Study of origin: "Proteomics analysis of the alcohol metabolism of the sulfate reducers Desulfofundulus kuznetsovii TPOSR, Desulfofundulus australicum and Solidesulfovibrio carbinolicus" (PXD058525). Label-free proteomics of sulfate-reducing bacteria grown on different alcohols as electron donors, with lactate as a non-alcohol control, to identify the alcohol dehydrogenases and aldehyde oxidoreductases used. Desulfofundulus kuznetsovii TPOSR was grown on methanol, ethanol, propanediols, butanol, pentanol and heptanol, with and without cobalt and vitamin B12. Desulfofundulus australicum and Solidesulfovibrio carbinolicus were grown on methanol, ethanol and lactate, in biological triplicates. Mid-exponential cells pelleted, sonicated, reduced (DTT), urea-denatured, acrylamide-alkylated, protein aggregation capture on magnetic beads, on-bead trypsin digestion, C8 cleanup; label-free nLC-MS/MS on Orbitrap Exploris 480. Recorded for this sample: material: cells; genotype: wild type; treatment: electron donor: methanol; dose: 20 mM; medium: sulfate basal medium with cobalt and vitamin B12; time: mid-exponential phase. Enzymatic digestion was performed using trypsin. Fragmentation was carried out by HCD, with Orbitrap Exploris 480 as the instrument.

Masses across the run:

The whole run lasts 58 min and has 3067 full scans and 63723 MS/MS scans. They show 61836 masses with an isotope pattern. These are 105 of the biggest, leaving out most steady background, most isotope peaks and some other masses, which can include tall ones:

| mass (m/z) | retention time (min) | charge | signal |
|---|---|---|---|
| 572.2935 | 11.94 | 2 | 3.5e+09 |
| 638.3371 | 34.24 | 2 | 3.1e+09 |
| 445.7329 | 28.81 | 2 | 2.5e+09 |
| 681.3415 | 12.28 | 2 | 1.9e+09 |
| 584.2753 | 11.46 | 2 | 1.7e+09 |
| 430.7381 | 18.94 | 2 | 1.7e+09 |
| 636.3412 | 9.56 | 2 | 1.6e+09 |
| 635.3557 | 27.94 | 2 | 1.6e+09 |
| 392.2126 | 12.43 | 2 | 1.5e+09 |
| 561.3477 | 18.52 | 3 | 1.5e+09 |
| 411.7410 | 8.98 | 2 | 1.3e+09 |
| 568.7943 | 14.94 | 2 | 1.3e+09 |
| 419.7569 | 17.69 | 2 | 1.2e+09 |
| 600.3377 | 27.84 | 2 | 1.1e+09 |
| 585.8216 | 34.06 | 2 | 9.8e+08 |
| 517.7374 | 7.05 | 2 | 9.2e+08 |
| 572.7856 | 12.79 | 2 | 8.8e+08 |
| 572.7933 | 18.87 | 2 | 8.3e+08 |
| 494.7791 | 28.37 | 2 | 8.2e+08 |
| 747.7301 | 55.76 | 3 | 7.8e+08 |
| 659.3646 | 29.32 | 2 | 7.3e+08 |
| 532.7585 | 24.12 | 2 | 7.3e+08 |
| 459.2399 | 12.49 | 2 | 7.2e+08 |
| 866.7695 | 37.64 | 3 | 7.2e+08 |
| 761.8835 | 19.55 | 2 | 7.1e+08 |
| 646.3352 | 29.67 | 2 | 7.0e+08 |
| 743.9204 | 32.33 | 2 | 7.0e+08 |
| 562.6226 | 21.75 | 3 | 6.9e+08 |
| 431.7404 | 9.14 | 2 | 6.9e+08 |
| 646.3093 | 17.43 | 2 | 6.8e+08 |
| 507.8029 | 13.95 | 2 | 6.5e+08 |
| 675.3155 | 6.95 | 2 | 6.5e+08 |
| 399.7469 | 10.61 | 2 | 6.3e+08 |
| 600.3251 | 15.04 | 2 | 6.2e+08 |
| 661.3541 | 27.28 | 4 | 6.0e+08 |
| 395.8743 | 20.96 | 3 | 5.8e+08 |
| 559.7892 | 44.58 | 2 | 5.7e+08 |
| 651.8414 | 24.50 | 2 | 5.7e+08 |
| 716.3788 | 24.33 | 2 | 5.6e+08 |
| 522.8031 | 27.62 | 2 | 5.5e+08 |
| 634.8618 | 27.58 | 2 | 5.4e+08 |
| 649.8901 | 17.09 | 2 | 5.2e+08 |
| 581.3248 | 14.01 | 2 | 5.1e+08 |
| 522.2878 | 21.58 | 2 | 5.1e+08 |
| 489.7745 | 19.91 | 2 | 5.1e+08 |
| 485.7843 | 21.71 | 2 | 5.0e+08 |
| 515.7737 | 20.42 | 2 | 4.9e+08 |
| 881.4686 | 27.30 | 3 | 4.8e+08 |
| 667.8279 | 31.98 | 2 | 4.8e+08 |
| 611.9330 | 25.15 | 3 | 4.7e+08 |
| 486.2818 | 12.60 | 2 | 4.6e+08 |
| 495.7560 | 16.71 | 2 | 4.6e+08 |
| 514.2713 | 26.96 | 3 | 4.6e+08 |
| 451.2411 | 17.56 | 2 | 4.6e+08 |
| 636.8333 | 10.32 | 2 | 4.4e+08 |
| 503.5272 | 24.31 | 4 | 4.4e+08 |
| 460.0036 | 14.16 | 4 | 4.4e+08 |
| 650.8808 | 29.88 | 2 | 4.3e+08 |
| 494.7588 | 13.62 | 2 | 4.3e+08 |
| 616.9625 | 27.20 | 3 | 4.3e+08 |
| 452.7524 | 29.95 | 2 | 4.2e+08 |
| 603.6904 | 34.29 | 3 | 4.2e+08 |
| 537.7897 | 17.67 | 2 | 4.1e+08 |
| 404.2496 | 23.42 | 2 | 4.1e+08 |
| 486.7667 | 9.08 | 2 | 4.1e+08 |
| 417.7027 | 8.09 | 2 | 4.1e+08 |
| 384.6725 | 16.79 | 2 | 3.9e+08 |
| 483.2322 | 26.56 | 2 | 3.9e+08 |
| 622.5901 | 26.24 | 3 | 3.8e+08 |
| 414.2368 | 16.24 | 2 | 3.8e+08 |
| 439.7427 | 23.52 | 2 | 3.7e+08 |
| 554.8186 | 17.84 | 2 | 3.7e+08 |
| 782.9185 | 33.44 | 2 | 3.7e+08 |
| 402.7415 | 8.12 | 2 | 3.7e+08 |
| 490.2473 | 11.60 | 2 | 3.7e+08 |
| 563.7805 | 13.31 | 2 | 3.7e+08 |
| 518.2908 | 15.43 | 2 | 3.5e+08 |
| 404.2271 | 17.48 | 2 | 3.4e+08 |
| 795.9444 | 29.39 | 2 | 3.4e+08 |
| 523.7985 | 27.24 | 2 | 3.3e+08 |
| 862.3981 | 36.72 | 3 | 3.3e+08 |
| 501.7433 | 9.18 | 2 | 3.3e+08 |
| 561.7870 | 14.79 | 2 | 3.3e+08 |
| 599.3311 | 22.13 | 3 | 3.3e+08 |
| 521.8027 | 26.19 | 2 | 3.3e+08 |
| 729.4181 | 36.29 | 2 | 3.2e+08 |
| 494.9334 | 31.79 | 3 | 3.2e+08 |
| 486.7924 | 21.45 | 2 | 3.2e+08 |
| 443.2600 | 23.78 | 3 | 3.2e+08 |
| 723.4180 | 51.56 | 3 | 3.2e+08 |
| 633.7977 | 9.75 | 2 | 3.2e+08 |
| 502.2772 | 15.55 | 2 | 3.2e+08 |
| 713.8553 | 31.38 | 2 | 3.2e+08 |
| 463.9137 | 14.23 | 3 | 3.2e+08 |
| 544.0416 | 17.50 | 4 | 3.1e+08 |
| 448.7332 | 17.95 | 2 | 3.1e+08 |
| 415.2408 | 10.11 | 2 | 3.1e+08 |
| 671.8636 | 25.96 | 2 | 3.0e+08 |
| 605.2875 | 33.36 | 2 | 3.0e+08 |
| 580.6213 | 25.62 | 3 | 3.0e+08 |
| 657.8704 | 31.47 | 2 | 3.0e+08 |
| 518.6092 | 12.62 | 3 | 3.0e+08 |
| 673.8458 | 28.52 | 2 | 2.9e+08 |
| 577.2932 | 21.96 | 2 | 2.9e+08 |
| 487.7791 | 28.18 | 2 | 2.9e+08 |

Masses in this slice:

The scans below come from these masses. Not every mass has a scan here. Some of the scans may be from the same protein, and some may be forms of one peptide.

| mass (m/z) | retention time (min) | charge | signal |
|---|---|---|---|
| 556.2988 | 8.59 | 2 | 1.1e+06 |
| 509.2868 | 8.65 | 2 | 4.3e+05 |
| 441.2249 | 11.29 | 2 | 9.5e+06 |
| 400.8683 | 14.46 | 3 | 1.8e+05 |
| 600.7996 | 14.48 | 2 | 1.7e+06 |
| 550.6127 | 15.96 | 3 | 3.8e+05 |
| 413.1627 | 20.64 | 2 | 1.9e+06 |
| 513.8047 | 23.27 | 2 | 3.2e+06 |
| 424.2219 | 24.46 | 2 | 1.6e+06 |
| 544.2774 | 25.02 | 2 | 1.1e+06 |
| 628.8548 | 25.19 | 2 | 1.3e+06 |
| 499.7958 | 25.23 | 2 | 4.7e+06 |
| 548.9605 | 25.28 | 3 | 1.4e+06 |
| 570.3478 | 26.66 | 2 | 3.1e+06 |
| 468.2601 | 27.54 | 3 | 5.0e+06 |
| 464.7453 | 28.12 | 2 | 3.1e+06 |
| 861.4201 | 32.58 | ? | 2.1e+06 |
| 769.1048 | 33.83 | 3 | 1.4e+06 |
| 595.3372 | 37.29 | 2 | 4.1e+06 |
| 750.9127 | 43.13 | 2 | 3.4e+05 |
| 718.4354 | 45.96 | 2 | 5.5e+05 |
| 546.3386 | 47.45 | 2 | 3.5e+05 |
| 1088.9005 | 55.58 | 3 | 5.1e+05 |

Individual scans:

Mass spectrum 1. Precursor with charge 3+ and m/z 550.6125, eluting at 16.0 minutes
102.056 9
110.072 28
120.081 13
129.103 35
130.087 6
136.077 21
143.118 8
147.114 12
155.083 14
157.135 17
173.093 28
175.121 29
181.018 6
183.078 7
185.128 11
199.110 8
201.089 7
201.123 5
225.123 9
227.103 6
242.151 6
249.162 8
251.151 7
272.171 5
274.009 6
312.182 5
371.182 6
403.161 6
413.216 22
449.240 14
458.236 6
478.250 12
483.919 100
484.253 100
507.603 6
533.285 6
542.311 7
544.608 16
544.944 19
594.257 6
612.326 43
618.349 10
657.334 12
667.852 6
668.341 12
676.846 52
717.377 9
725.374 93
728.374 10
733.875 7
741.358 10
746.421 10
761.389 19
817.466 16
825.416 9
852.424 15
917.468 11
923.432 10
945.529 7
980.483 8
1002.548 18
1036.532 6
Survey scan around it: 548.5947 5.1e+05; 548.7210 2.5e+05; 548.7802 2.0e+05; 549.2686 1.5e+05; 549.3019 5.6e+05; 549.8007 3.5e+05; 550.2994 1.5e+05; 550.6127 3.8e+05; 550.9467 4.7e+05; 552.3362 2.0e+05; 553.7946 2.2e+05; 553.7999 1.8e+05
Assignments: 175.121 -> y1 | 312.182 -> y2 | 449.240 -> y3 | 225.123 -> y3++ | 612.326 -> y10++ | 676.846 -> y11++ | 725.374 -> y12++ | 483.919 -> y12+++ | 201.089 -> b2 | 667.852 -> y11-H2O++ | 668.341 -> y11-NH3++ | 183.078 -> b2-H2O | 923.432 -> b9-H2O | 102.056 -> a1 | 173.093 -> a2 | 544.608 -> precursor-H2O+++ | 544.944 -> precursor-NH3+++ | 825.416 -> precursor++ | 110.072 -> Imm-H | 120.081 -> Imm-F | 484.253 -> y12+++ iso1
Proposed peptide: EAPESVRGDLFHHR [highly likely, 90%]
From: SAM-dependent methyltransferase (C3Y92_20415, A0A4P6HVT1, Solidesulfovibrio carbinolicus)

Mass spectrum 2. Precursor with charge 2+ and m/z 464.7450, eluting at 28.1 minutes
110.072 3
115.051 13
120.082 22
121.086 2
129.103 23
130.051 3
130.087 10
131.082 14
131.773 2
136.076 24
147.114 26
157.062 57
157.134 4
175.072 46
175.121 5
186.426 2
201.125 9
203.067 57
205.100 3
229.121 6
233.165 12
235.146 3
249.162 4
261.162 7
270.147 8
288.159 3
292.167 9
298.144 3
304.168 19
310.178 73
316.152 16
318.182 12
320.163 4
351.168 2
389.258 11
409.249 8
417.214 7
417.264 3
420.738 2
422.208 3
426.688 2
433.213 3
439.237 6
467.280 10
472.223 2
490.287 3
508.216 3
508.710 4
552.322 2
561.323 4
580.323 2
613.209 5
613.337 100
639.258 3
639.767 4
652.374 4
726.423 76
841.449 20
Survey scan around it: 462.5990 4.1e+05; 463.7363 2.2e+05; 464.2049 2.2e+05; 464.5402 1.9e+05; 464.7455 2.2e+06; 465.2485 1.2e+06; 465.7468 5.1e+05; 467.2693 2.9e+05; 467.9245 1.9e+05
Assignments: 147.114 -> y1 | 310.178 -> y2 | 409.249 -> y3 | 613.337 -> y5 | 726.423 -> y6 | 841.449 -> y7 | 203.067 -> b2 | 316.152 -> b3 | 129.103 -> y1-H2O | 130.087 -> y1-NH3 | 292.167 -> y2-H2O | 298.144 -> b3-H2O | 175.072 -> a2 | 288.159 -> a3 | 201.125 -> int(DL-CO) | 205.100 -> int(FG) | 229.121 -> int(DL) | 233.165 -> int(LF-CO) | 261.162 -> int(LF) | 304.168 -> int(FGV) | 318.182 -> int(LFG) | 320.163 -> int(GVY) | 433.213 -> int(DLFG) | 120.082 -> Imm-F | 136.076 -> Imm-Y | 121.086 -> Imm-F iso1
Proposed peptide: SDLFGVYK [almost certain, 99%]
From: [Fe-S]-binding protein (C3Y92_18630, A0A4P6HPV4, Solidesulfovibrio carbinolicus)

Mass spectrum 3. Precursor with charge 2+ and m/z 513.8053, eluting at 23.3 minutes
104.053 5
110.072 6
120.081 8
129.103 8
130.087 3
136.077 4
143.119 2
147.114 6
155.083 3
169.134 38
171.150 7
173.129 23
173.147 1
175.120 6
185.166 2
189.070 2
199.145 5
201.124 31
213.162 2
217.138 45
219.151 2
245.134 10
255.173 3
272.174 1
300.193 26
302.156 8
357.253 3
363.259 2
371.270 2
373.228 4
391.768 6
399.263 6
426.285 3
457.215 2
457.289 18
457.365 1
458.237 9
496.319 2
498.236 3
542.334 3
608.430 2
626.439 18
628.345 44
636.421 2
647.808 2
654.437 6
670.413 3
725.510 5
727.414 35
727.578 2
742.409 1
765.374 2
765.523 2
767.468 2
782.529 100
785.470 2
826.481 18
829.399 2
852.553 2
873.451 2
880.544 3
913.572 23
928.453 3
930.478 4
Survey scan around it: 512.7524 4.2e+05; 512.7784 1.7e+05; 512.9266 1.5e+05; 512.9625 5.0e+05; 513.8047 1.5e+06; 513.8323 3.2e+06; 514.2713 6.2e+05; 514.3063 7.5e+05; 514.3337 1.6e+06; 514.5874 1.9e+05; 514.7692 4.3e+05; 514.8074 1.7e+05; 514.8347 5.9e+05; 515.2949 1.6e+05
Assignments: 175.120 -> y1 | 458.237 -> y4 | 628.345 -> y6 | 727.414 -> y7 | 826.481 -> y8 | 201.124 -> b2 | 300.193 -> b3 | 399.263 -> b4 | 498.236 -> y5-NH3 | 173.129 -> a2 | 371.270 -> a4
Proposed peptide: SLVVIGPGER [almost certain, 98%]
From: MBL fold metallo-hydrolase (C3Y92_06975, A0A4P6HIL1, Solidesulfovibrio carbinolicus)
Probable co-eluting peptide: LMGVLRPLK (2+, m/z 513.83): 147.114 -> y1 | 245.134 -> b2 | 302.156 -> b3 | 357.253 -> y3 | 626.439 -> y5 | 670.413 -> b6 | 725.510 -> y6 | 767.468 -> b7 | 782.529 -> y7 | 880.544 -> b8 | 913.572 -> y8

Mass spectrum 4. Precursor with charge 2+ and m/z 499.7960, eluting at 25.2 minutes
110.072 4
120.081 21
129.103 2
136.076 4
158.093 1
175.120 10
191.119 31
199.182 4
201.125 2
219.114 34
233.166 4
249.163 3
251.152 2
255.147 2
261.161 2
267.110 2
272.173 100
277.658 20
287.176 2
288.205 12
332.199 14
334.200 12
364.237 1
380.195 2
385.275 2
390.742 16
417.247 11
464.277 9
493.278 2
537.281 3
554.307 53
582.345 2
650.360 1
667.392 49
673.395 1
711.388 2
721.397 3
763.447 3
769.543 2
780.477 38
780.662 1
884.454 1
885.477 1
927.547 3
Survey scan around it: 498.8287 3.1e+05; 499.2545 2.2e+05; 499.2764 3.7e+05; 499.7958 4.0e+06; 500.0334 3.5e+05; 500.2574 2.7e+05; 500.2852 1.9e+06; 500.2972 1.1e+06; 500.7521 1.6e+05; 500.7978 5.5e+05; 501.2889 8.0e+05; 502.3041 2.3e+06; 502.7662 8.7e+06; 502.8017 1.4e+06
Assignments: 175.120 -> y1 | 288.205 -> y2 | 417.247 -> y3 | 554.307 -> y4 | 277.658 -> y4++ | 667.392 -> y5 | 334.200 -> y5++ | 780.477 -> y6 | 390.742 -> y6++ | 927.547 -> y7 | 464.277 -> y7++ | 219.114 -> b2 | 332.199 -> b3 | 582.345 -> b5 | 711.388 -> b6 | 158.093 -> y1-NH3 | 537.281 -> y4-NH3 | 650.360 -> y5-NH3 | 763.447 -> y6-NH3 | 191.119 -> a2 | 233.166 -> int(FL-CO) | 251.152 -> int(LH) | 261.161 -> int(FL) | 267.110 -> int(HE) | 364.237 -> int(LLH) | 380.195 -> int(LHE) | 493.278 -> int(LLHE) | 110.072 -> Imm-H | 120.081 -> Imm-F
Proposed peptide: AFLLHELR [almost certain, 99%]
From: SAM-dependent methyltransferase (C3Y92_20415, A0A4P6HVT1, Solidesulfovibrio carbinolicus)

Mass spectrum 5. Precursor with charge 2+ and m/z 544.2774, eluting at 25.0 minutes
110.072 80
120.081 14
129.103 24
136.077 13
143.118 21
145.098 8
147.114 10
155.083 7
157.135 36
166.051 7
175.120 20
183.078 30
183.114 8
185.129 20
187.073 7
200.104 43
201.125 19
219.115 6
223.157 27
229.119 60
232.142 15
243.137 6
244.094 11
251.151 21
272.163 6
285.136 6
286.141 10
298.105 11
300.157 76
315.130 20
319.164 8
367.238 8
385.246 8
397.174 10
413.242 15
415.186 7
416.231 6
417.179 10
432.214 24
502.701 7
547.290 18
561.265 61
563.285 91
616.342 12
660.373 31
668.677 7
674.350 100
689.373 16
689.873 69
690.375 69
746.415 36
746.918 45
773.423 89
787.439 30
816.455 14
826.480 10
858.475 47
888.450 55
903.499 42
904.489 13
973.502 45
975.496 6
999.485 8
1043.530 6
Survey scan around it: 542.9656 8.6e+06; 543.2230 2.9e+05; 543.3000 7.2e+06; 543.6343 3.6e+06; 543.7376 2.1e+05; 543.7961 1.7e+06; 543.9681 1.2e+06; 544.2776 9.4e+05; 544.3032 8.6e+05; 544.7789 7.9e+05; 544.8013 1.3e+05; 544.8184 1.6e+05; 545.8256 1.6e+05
Assignments: 147.114 -> y1 | 319.164 -> y3 | 563.285 -> y5 | 773.423 -> y7 | 888.450 -> y8 | 200.104 -> b2 | 315.130 -> b3 | 129.103 -> y1-H2O | 999.485 -> y9-NH3 | 183.078 -> b2-NH3 | 298.105 -> b3-NH3 | 417.179 -> int(PFGD) | 120.081 -> Imm-F
Proposed peptide: AQDPLPFGDK [almost certain, 99%]
From: SAM-dependent methyltransferase (C3Y92_20415, A0A4P6HVT1, Solidesulfovibrio carbinolicus)
Probable co-eluting peptide: IDALLEAEGR (2+, m/z 543.80): 175.120 -> y1 | 229.119 -> b2 | 232.142 -> y2 | 300.157 -> b3 | 413.242 -> b4 | 561.265 -> y5 | 674.350 -> y6 | 787.439 -> y7 | 858.475 -> y8 | 973.502 -> y9

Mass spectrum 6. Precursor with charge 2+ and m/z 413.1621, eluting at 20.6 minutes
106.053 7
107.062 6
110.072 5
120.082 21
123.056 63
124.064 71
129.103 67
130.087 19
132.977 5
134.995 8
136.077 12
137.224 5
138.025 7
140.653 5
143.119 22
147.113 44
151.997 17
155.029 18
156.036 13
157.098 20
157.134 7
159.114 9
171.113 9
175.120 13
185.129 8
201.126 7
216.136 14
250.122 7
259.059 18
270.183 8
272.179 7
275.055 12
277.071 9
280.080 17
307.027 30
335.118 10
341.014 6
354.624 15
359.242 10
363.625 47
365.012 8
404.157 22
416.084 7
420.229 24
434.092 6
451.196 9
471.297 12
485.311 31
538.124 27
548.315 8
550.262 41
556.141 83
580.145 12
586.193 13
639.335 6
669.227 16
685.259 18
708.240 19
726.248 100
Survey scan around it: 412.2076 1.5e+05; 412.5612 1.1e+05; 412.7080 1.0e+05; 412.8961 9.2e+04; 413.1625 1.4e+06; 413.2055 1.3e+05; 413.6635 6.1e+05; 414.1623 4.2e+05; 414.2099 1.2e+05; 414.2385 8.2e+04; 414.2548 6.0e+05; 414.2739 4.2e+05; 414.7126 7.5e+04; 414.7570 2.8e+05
Assignments: none
Proposed peptide: unknown

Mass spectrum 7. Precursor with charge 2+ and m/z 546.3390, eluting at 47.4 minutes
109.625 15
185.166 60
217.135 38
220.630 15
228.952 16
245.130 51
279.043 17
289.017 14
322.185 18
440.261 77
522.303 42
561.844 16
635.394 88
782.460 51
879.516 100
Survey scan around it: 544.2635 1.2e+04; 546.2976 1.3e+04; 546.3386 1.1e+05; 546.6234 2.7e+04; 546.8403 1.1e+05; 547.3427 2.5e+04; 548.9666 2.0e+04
Assignments: 322.185 -> y2 | 522.303 -> y4 | 635.394 -> y5 | 782.460 -> y6 | 879.516 -> y7 | 440.261 -> y7++ | 185.166 -> a2 | 217.135 -> int(PF-CO) | 245.130 -> int(PF)
Proposed peptide: IVPFISLFR [almost certain, 99%]
From: [Fe-S]-binding protein (C3Y92_18630, A0A4P6HPV4, Solidesulfovibrio carbinolicus)

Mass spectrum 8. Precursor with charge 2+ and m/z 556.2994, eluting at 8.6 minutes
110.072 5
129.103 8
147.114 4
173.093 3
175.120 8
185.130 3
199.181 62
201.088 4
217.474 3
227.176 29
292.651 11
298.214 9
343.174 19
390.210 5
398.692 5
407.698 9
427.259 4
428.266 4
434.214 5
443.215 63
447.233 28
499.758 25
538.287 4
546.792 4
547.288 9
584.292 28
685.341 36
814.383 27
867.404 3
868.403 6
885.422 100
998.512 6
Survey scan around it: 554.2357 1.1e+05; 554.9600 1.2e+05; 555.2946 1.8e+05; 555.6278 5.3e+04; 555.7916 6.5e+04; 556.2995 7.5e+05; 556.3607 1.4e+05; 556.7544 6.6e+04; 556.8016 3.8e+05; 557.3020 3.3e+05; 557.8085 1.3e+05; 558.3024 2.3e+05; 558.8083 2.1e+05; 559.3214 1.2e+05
Assignments: 175.120 -> y1 | 390.210 -> y4 | 447.233 -> y5 | 584.292 -> y6 | 292.651 -> y6++ | 685.341 -> y7 | 343.174 -> y7++ | 814.383 -> y8 | 407.698 -> y8++ | 885.422 -> y9 | 443.215 -> y9++ | 998.512 -> y10 | 499.758 -> y10++ | 227.176 -> b2 | 298.214 -> b3 | 427.259 -> b4 | 398.692 -> y8-H2O++ | 867.404 -> y9-H2O | 868.403 -> y9-NH3 | 434.214 -> y9-H2O++ | 199.181 -> a2 | 173.093 -> int(AE-CO) | 185.130 -> int(IA) | 201.088 -> int(AE) | 110.072 -> Imm-H
Proposed peptide: LIAETHGGSAR [almost certain, 99%]
From: histidine kinase (C3Y92_15420, A0A4P6HMT5, Solidesulfovibrio carbinolicus)

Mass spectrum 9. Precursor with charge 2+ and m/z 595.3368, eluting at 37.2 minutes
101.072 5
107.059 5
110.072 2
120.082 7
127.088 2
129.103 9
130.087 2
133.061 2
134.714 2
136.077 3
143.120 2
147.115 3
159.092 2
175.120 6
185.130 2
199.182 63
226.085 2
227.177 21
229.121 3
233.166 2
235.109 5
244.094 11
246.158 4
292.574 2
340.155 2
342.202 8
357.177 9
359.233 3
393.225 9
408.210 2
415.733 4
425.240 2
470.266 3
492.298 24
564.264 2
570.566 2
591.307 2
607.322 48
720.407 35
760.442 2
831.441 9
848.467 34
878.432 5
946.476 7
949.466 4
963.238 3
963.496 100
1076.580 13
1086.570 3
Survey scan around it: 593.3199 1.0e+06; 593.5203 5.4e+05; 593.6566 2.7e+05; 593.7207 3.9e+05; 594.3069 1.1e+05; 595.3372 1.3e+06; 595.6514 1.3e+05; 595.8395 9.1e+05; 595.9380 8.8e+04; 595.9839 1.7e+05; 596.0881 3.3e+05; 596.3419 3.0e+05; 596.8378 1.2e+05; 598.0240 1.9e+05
Assignments: 175.120 -> y1 | 246.158 -> y2 | 393.225 -> y3 | 492.298 -> y4 | 607.322 -> y5 | 720.407 -> y6 | 848.467 -> y7 | 963.496 -> y8 | 1076.580 -> y9 | 227.177 -> b2 | 342.202 -> b3 | 470.266 -> b4 | 831.441 -> y7-NH3 | 415.733 -> y7-H2O++ | 946.476 -> y8-NH3 | 199.182 -> a2 | 229.121 -> int(LD) | 244.094 -> int(DQ) | 357.177 -> int(LDQ) | 101.072 -> Imm-Q | 120.082 -> Imm-F
Proposed peptide: LLDQLDVFAR [almost certain, 99%]
From: [Fe-S]-binding protein (C3Y92_18630, A0A4P6HPV4, Solidesulfovibrio carbinolicus)

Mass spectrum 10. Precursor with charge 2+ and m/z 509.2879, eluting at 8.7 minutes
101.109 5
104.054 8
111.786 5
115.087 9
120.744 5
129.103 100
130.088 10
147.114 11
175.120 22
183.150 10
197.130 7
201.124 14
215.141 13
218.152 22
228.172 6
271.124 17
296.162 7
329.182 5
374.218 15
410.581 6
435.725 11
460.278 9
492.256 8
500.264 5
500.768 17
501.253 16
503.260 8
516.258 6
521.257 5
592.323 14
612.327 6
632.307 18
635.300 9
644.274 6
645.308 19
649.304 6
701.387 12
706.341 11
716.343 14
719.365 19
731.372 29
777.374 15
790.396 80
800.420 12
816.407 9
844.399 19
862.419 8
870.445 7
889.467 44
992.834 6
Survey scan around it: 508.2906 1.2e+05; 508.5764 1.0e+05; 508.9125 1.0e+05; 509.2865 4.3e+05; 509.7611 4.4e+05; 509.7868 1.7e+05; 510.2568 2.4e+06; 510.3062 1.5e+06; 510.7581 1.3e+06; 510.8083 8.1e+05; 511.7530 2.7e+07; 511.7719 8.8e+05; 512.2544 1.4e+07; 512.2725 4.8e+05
Assignments: none
Proposed peptide: unassigned
A peptide near this m/z would explain some peaks: MRVEEAQR (2+, m/z 509.76): 175.120 -> y1 | 374.218 -> y3 | 503.260 -> y4 | 516.258 -> b4 | 716.343 -> b6 | 731.372 -> y6 | 844.399 -> b7

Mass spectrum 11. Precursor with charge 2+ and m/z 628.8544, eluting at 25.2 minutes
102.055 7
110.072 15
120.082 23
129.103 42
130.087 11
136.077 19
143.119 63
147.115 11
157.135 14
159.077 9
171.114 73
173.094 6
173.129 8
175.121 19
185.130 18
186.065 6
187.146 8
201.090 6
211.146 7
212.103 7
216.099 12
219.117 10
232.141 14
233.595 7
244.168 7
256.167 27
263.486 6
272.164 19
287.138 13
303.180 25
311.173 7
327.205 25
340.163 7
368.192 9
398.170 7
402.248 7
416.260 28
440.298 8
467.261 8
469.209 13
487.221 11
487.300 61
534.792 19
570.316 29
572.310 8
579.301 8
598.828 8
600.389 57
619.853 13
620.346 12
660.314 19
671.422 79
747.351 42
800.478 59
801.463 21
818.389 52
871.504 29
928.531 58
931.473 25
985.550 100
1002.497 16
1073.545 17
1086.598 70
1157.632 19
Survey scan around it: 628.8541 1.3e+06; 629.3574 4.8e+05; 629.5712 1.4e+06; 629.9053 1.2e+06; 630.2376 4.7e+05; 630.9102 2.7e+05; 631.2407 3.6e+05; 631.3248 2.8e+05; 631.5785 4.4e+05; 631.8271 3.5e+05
Assignments: 175.121 -> y1 | 232.141 -> y2 | 303.180 -> y3 | 416.260 -> y4 | 487.300 -> y5 | 600.389 -> y6 | 671.422 -> y7 | 800.478 -> y8 | 871.504 -> y9 | 928.531 -> y10 | 985.550 -> y11 | 1086.598 -> y12 | 1157.632 -> y13 | 171.114 -> b2 | 272.164 -> b3 | 534.792 -> y12-H2O++ | 570.316 -> y13-H2O++ | 311.173 -> b4-H2O | 368.192 -> b5-H2O | 143.119 -> a2 | 244.168 -> a3 | 619.853 -> precursor-H2O++ | 620.346 -> precursor-NH3++ | 157.135 -> int(AL-CO) | 159.077 -> int(TG) | 173.094 -> int(AT) | 185.130 -> int(AL) | 201.090 -> int(AE) | 216.099 -> int(TGG) | 256.167 -> int(ALA) | 287.138 -> int(ATGG) | 102.055 -> Imm-E
Proposed peptide: VATGGAEALALAGR [almost certain, 99%]
From: histidine kinase (C3Y92_15420, A0A4P6HMT5, Solidesulfovibrio carbinolicus)

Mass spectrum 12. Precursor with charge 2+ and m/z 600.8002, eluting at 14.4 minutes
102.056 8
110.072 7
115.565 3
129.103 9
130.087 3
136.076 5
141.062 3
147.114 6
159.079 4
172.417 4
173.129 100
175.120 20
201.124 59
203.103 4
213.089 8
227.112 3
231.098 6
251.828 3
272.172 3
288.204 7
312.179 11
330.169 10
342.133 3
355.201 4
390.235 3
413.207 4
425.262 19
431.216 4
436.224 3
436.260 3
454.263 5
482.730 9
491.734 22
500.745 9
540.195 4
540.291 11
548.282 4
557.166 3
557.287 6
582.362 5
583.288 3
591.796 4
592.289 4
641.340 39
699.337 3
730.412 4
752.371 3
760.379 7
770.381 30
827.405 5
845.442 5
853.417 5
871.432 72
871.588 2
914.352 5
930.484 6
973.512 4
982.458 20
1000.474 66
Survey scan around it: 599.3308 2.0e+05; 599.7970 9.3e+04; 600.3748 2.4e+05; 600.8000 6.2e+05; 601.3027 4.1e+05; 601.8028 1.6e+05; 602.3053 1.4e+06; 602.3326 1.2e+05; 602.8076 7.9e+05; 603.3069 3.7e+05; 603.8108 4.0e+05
Assignments: 175.120 -> y1 | 312.179 -> y2 | 425.262 -> y3 | 540.291 -> y4 | 641.340 -> y5 | 770.381 -> y6 | 871.432 -> y7 | 436.224 -> y7++ | 1000.474 -> y8 | 500.745 -> y8++ | 557.287 -> y9++ | 201.124 -> b2 | 330.169 -> b3 | 431.216 -> b4 | 752.371 -> y6-H2O | 853.417 -> y7-H2O | 982.458 -> y8-H2O | 491.734 -> y8-H2O++ | 548.282 -> y9-H2O++ | 413.207 -> b4-H2O | 173.129 -> a2 | 591.796 -> precursor-H2O++ | 592.289 -> precursor-NH3++ | 203.103 -> int(ET-CO) | 213.089 -> int(ET-H2O) | 231.098 -> int(ET) | 102.056 -> Imm-E | 110.072 -> Imm-H
Proposed peptide: SLETETDIHR [almost certain, 99%]
From: [Fe-S]-binding protein (C3Y92_18630, A0A4P6HPV4, Solidesulfovibrio carbinolicus)

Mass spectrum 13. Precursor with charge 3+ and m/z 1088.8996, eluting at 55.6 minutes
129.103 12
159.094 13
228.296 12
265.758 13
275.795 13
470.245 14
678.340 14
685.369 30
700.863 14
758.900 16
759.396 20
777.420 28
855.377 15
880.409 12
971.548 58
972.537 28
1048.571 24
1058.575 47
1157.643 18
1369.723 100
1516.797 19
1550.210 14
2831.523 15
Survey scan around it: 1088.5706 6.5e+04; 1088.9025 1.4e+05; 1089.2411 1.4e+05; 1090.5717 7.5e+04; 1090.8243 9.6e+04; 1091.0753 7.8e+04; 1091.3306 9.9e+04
Assignments: 971.548 -> y9 | 1058.575 -> y10 | 1157.643 -> y11 | 1369.723 -> y13 | 685.369 -> y13++ | 1516.797 -> y14 | 758.900 -> y14++ | 678.340 -> b6 | 777.420 -> b7 | 1048.571 -> b10 | 700.863 -> b13-H2O++ | 470.245 -> int(PSWV) | 159.094 -> Imm-W | 759.396 -> y14++ iso1
Proposed peptide: SDKLAYVSLAPSWVTEFPDVSPEAMIAALR picked at isotope +1 [highly likely, 90%]
From: [Fe-S]-binding protein (C3Y92_18630, A0A4P6HPV4, Solidesulfovibrio carbinolicus)

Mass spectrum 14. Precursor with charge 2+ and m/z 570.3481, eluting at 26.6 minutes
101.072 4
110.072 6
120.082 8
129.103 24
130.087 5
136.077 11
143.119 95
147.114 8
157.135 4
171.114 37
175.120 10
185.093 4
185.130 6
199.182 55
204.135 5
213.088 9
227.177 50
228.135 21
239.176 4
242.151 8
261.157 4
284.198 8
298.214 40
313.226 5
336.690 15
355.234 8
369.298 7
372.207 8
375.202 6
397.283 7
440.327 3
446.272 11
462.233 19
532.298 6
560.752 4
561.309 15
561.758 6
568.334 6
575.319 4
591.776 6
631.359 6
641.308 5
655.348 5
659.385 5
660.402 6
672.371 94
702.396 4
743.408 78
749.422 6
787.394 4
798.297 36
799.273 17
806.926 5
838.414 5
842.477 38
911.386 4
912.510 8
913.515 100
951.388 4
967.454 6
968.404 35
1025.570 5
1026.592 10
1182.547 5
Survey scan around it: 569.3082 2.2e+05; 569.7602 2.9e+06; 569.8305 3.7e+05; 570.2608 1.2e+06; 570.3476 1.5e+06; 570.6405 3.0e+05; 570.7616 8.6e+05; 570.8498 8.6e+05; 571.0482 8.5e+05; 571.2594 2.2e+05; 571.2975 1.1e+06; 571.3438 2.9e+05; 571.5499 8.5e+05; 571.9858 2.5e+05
Assignments: 175.120 -> y1 | 446.272 -> y4 | 575.319 -> y5 | 672.371 -> y6 | 336.690 -> y6++ | 743.408 -> y7 | 372.207 -> y7++ | 842.477 -> y8 | 913.515 -> y9 | 1026.592 -> y10 | 227.177 -> b2 | 298.214 -> b3 | 397.283 -> b4 | 655.348 -> y6-NH3 | 199.182 -> a2 | 143.119 -> int(AV-CO) | 157.135 -> int(LA-CO) | 171.114 -> int(AV) | 185.130 -> int(LA) | 242.151 -> int(AVA) | 284.198 -> int(LAV) | 355.234 -> int(LAVA)
Proposed peptide: LLAVAPEGLTR [almost certain, 99%]
From: Adenosylmethionine-8-amino-7-oxononanoate aminotransferase (bioA, A0A4P6I5U0, Solidesulfovibrio carbinolicus)
Probable co-eluting peptide: FRDLVAQAVVSQEDYEQKR (4+, m/z 571.05): 631.359 -> b5 | 702.396 -> b6 | 838.414 -> y6 | 967.454 -> y7 | 1182.547 -> y9

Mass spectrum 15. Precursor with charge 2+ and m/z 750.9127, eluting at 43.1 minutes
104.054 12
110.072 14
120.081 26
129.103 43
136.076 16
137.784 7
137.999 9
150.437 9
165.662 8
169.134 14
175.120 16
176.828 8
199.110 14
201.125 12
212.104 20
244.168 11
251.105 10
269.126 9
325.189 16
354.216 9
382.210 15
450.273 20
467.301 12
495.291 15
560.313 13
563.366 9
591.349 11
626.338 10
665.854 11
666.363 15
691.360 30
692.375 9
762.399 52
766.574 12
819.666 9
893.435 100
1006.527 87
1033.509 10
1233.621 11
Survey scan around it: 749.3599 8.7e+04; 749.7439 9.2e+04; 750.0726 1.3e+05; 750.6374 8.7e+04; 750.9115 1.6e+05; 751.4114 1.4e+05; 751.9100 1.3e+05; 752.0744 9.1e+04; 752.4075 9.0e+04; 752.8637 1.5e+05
Assignments: 175.120 -> y1 | 560.313 -> y5 | 691.360 -> y6 | 762.399 -> y7 | 893.435 -> y8 | 1006.527 -> y9 | 1233.621 -> y11 | 665.854 -> y12++ | 382.210 -> b4 | 495.291 -> b5 | 591.349 -> b6-NH3 | 354.216 -> a4 | 467.301 -> a5 | 212.104 -> int(PN) | 269.126 -> int(GPN) | 325.189 -> int(PNL) | 104.054 -> Imm-M
Proposed peptide: LGPNLLMAMTGNIR [almost certain, 99%]
From: ABC transporter permease (C3Y92_01155, A0A4P6HXE2, Solidesulfovibrio carbinolicus)

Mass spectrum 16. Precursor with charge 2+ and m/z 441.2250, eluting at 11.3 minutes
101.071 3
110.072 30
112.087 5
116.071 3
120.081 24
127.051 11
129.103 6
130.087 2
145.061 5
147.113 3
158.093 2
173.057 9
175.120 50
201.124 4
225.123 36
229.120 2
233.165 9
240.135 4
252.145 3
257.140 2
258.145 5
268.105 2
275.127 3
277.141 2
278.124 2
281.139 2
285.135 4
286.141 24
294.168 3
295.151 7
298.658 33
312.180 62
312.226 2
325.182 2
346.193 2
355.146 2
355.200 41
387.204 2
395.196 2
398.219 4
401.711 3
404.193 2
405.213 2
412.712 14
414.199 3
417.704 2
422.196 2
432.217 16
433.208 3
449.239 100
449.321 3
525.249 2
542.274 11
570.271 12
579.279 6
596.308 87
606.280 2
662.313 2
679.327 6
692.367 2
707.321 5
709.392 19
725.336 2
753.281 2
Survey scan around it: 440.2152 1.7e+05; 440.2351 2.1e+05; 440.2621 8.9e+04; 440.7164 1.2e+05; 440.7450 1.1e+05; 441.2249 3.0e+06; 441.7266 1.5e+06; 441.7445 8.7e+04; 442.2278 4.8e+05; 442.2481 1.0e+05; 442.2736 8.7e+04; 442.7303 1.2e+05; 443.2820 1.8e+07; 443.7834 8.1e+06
Compared with scan 1, the neutral mass is about 768.38 Da lighter. The peaks in common include scan 1's y1, y2 and y3.
Assignments: 175.120 -> y1 | 312.180 -> y2 | 449.239 -> y3 | 596.308 -> y4 | 298.658 -> y4++ | 709.392 -> y5 | 355.200 -> y5++ | 412.712 -> y6++ | 173.057 -> b2 | 286.141 -> b3 | 433.208 -> b4 | 570.271 -> b5 | 158.093 -> y1-NH3 | 294.168 -> y2-H2O | 295.151 -> y2-NH3 | 579.279 -> y4-NH3 | 692.367 -> y5-NH3 | 145.061 -> a2 | 258.145 -> a3 | 405.213 -> a4 | 542.274 -> a5 | 432.217 -> precursor-H2O++ | 201.124 -> int(DL-CO) | 229.120 -> int(DL) | 257.140 -> int(FH-CO) | 275.127 -> int(HH) | 285.135 -> int(FH) | 398.219 -> int(LFH) | 422.196 -> int(FHH) | 110.072 -> Imm-H | 112.087 -> Imm-R-NH3 | 120.081 -> Imm-F
Proposed peptide: GDLFHHR [almost certain, 99%]
From: SAM-dependent methyltransferase (C3Y92_20415, A0A4P6HVT1, Solidesulfovibrio carbinolicus)

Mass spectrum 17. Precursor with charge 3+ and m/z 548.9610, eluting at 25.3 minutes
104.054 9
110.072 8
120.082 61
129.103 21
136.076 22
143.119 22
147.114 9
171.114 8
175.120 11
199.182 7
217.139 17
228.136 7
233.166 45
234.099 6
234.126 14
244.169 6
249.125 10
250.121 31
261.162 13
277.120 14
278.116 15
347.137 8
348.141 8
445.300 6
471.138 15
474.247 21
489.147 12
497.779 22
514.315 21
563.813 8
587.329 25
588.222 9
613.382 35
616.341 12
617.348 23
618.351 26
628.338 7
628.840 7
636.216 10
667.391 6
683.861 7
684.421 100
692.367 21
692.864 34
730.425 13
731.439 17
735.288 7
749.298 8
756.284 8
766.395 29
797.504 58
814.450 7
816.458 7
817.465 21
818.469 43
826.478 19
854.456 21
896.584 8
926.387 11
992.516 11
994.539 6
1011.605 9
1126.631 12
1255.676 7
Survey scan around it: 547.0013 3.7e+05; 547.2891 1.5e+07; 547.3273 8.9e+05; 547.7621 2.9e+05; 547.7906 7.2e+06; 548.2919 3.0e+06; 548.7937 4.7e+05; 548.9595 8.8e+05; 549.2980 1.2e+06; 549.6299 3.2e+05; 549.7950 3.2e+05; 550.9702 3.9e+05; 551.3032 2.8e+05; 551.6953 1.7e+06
Assignments: 147.114 -> y1 | 244.169 -> y2 | 514.315 -> y4 | 613.382 -> y5 | 684.421 -> y6 | 797.504 -> y7 | 896.584 -> y8 | 1011.605 -> y9 | 1126.631 -> y10 | 563.813 -> y10++ | 1255.676 -> y11 | 628.338 -> y11++ | 692.864 -> y12++ | 766.395 -> y13++ | 261.162 -> b2 | 749.298 -> b6 | 129.103 -> y1-H2O | 667.391 -> y6-NH3 | 683.861 -> y12-H2O++ | 233.166 -> a2 | 143.119 -> int(AV-CO) | 171.114 -> int(AV) | 249.125 -> int(FE-CO) | 277.120 -> int(FE) | 489.147 -> int(EEDD) | 120.082 -> Imm-F | 628.840 -> y11++ iso1
Proposed peptide: IFEEDDVIAVNRPK [almost certain, 99%]
From: Adenosylmethionine-8-amino-7-oxononanoate aminotransferase (bioA, A0A4P6I5U0, Solidesulfovibrio carbinolicus)

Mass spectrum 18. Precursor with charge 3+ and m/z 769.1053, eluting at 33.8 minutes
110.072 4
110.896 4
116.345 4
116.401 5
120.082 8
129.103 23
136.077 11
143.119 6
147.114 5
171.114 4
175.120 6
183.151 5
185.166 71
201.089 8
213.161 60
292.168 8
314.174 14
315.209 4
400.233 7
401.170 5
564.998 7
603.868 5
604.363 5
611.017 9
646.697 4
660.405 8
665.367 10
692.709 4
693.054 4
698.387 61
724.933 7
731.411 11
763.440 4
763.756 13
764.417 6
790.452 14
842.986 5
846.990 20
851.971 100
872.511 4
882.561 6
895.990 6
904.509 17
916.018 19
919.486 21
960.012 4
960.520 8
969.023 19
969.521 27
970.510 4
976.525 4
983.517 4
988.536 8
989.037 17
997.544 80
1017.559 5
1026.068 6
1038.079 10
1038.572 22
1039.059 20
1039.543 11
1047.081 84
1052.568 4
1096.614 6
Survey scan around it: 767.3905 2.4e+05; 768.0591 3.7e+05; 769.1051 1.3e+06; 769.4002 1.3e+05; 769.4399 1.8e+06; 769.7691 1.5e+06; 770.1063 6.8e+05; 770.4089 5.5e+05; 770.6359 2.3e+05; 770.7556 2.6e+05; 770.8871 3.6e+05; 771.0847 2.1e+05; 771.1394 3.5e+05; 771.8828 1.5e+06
Assignments: 175.120 -> y1 | 400.233 -> y4 | 603.868 -> y12++ | 660.405 -> y13++ | 724.933 -> y14++ | 790.452 -> y15++ | 846.990 -> y16++ | 904.509 -> y17++ | 969.023 -> y18++ | 997.544 -> y19++ | 665.367 -> y19+++ | 1047.081 -> y20++ | 698.387 -> y20+++ | 1096.614 -> y21++ | 731.411 -> y21+++ | 213.161 -> b2 | 895.990 -> y17-NH3++ | 960.012 -> y18-H2O++ | 960.520 -> y18-NH3++ | 988.536 -> y19-H2O++ | 989.037 -> y19-NH3++ | 1038.079 -> y20-H2O++ | 1038.572 -> y20-NH3++ | 185.166 -> a2 | 763.440 -> precursor-NH3+++ | 143.119 -> int(IG-CO) | 171.114 -> int(IG) | 401.170 -> int(VGED) | 969.521 -> y18++ iso1
Proposed peptide: LVVGEDLMEIGIGRPLGRPGAR [almost certain, 99%]
From: MBL fold metallo-hydrolase (C3Y92_06975, A0A4P6HIL1, Solidesulfovibrio carbinolicus)

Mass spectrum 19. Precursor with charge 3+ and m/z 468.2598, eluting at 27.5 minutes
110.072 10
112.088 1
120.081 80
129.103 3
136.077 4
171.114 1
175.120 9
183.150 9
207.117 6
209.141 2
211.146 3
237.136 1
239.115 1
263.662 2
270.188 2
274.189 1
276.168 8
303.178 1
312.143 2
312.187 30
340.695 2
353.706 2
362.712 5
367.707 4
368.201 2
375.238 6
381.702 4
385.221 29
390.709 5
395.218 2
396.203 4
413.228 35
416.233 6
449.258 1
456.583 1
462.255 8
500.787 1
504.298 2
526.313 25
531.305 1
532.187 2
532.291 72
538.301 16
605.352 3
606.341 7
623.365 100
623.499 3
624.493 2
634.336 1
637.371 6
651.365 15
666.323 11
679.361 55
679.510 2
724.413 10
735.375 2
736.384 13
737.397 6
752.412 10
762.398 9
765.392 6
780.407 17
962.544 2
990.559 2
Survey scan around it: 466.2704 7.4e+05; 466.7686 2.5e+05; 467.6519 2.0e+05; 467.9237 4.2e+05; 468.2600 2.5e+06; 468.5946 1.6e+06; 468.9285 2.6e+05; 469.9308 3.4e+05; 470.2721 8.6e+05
Assignments: 175.120 -> y1 | 276.168 -> y2 | 413.228 -> y3 | 207.117 -> y3++ | 526.313 -> y4 | 263.662 -> y4++ | 623.365 -> y5 | 312.187 -> y5++ | 724.413 -> y6 | 362.712 -> y6++ | 385.221 -> b3 | 532.291 -> b4 | 679.361 -> b5 | 780.407 -> b6 | 390.709 -> b6++ | 395.218 -> y3-H2O | 396.203 -> y3-NH3 | 605.352 -> y5-H2O | 606.341 -> y5-NH3 | 303.178 -> y5-H2O++ | 353.706 -> y6-H2O++ | 762.398 -> b6-H2O | 381.702 -> b6-H2O++ | 504.298 -> a4 | 651.365 -> a5 | 752.412 -> a6 | 462.255 -> precursor-H2O+++ | 183.150 -> int(PL-CO) | 211.146 -> int(PL) | 239.115 -> int(HT) | 110.072 -> Imm-H | 112.088 -> Imm-R-NH3 | 120.081 -> Imm-F
Proposed peptide: RLDFFTPLHTR [almost certain, 99%]
From: SAM-dependent methyltransferase (C3Y92_20415, A0A4P6HVT1, Solidesulfovibrio carbinolicus)

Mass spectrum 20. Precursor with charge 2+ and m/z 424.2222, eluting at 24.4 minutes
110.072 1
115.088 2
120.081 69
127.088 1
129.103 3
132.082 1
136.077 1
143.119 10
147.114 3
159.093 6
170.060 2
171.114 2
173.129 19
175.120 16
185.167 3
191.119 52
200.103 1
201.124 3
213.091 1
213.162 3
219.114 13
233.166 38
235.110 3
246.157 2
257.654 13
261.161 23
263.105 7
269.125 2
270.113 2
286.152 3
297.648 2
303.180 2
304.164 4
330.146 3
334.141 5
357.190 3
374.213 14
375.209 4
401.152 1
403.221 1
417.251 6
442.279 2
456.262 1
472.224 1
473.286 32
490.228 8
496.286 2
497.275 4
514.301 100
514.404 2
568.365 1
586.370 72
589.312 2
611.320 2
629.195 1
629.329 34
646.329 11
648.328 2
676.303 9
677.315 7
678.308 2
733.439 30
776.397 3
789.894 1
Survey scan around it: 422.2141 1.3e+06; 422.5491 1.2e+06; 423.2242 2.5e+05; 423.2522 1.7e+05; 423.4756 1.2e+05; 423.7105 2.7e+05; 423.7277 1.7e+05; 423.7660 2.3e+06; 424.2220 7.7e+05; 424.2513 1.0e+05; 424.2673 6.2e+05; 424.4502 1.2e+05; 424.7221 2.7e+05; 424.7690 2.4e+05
Assignments: 175.120 -> y1 | 304.164 -> y2 | 417.251 -> y3 | 514.301 -> y4 | 257.654 -> y4++ | 629.329 -> y5 | 776.397 -> y6 | 219.114 -> b2 | 334.141 -> b3 | 286.152 -> y2-H2O | 496.286 -> y4-H2O | 497.275 -> y4-NH3 | 611.320 -> y5-H2O | 191.119 -> a2 | 235.110 -> int(FD-CO) | 263.105 -> int(FD) | 120.081 -> Imm-F
Proposed peptide: AFDPLER [almost certain, 99%]
From: Adenosylmethionine-8-amino-7-oxononanoate aminotransferase (bioA, A0A4P6I5U0, Solidesulfovibrio carbinolicus)

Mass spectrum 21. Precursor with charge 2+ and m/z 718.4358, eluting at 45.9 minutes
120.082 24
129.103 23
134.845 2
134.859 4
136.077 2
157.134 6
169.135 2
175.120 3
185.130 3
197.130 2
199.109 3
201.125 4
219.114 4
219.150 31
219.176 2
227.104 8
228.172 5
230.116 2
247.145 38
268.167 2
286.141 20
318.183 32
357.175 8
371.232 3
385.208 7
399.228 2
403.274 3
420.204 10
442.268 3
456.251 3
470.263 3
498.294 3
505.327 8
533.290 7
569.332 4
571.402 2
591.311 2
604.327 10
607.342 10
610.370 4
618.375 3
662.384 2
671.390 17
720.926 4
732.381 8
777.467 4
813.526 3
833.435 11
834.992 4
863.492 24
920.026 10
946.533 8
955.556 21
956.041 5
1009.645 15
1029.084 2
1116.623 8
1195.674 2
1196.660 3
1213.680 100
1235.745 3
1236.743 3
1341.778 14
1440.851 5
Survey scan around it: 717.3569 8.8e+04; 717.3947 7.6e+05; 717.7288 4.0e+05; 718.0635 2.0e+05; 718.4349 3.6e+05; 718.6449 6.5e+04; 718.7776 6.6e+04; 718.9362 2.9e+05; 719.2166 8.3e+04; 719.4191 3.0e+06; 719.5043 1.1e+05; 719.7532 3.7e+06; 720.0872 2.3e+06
Assignments: 175.120 -> y1 | 571.402 -> y5 | 813.526 -> y7 | 1009.645 -> y9 | 505.327 -> y9++ | 1235.745 -> y11 | 618.375 -> y11++ | 201.125 -> b2 | 1236.743 -> y11 iso1
Proposed peptide: LSPEPVELLALVR [highly likely, 90%]
From: histidine kinase (C3Y92_15420, A0A4P6HMT5, Solidesulfovibrio carbinolicus)
Probable co-eluting peptide: VFAIGDIVKPGLLTQAIGMGR (3+, m/z 719.42): 247.145 -> b2 | 318.183 -> b3 | 420.204 -> y4 | 533.290 -> y5 | 604.327 -> y6 | 833.435 -> y8 | 1116.623 -> y11 | 1213.680 -> y12 | 1341.778 -> y13 | 1440.851 -> y14

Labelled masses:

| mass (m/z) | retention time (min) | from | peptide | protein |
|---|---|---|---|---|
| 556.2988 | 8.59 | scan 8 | LIAETHGGSAR | histidine kinase (A0A4P6HMT5) |
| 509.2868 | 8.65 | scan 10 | not assigned | - |
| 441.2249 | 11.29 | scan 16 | GDLFHHR | SAM-dependent methyltransferase (A0A4P6HVT1) |
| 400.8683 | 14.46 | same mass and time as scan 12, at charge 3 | SLETETDIHR | [Fe-S]-binding protein (A0A4P6HPV4) |
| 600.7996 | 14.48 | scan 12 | SLETETDIHR | [Fe-S]-binding protein (A0A4P6HPV4) |
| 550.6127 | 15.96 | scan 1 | EAPESVRGDLFHHR | SAM-dependent methyltransferase (A0A4P6HVT1) |
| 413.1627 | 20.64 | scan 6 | not assigned | - |
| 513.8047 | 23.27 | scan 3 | SLVVIGPGER | MBL fold metallo-hydrolase (A0A4P6HIL1) |
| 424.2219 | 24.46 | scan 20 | AFDPLER | bioA |
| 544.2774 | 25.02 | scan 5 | AQDPLPFGDK | SAM-dependent methyltransferase (A0A4P6HVT1) |
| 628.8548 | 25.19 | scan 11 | VATGGAEALALAGR | histidine kinase (A0A4P6HMT5) |
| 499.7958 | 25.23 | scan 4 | AFLLHELR | SAM-dependent methyltransferase (A0A4P6HVT1) |
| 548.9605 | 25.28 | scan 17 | IFEEDDVIAVNRPK | bioA |
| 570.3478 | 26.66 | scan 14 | LLAVAPEGLTR | bioA |
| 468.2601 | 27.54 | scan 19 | RLDFFTPLHTR | SAM-dependent methyltransferase (A0A4P6HVT1) |
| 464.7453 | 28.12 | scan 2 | SDLFGVYK | [Fe-S]-binding protein (A0A4P6HPV4) |
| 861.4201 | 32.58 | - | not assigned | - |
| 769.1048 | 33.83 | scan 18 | LVVGEDLMEIGIGRPLGRPGAR | MBL fold metallo-hydrolase (A0A4P6HIL1) |
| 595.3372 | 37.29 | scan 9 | LLDQLDVFAR | [Fe-S]-binding protein (A0A4P6HPV4) |
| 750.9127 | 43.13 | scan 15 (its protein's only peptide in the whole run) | LGPNLLMAMTGNIR | ABC transporter permease (A0A4P6HXE2) (rests on one peptide) |
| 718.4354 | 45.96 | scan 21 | LSPEPVELLALVR | histidine kinase (A0A4P6HMT5) |
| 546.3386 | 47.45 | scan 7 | IVPFISLFR | [Fe-S]-binding protein (A0A4P6HPV4) |
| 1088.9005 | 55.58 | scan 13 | SDKLAYVSLAPSWVTEFPDVSPEAMIAALR picked at isotope +1 | [Fe-S]-binding protein (A0A4P6HPV4) |

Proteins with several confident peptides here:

- Scans 1, 4, 5, 16 and 19: 5 peptides of SAM-dependent methyltransferase (C3Y92_20415, A0A4P6HVT1, Solidesulfovibrio carbinolicus). These scans cover residues 4-14, 86-93 and 113-136 of its 220 residues.
- Scans 2, 7, 9, 12 and 13: 5 peptides of [Fe-S]-binding protein (C3Y92_18630, A0A4P6HPV4, Solidesulfovibrio carbinolicus). These scans cover residues 62-69, 73-102, 314-323, 467-475 and 477-486 of its 583 residues.
- Scans 3 and 18: 2 peptides of MBL fold metallo-hydrolase (C3Y92_06975, A0A4P6HIL1, Solidesulfovibrio carbinolicus). These scans cover residues 143-152 and 389-410 of its 414 residues.
- Scans 8, 11 and 21: 3 peptides of histidine kinase (C3Y92_15420, A0A4P6HMT5, Solidesulfovibrio carbinolicus). These scans cover residues 35-48, 216-228 and 340-350 of its 401 residues.
- Scans 14, 17 and 20: 3 peptides of Adenosylmethionine-8-amino-7-oxononanoate aminotransferase (bioA, A0A4P6I5U0, Solidesulfovibrio carbinolicus). These scans cover residues 87-97, 326-339 and 380-386 of its 438 residues.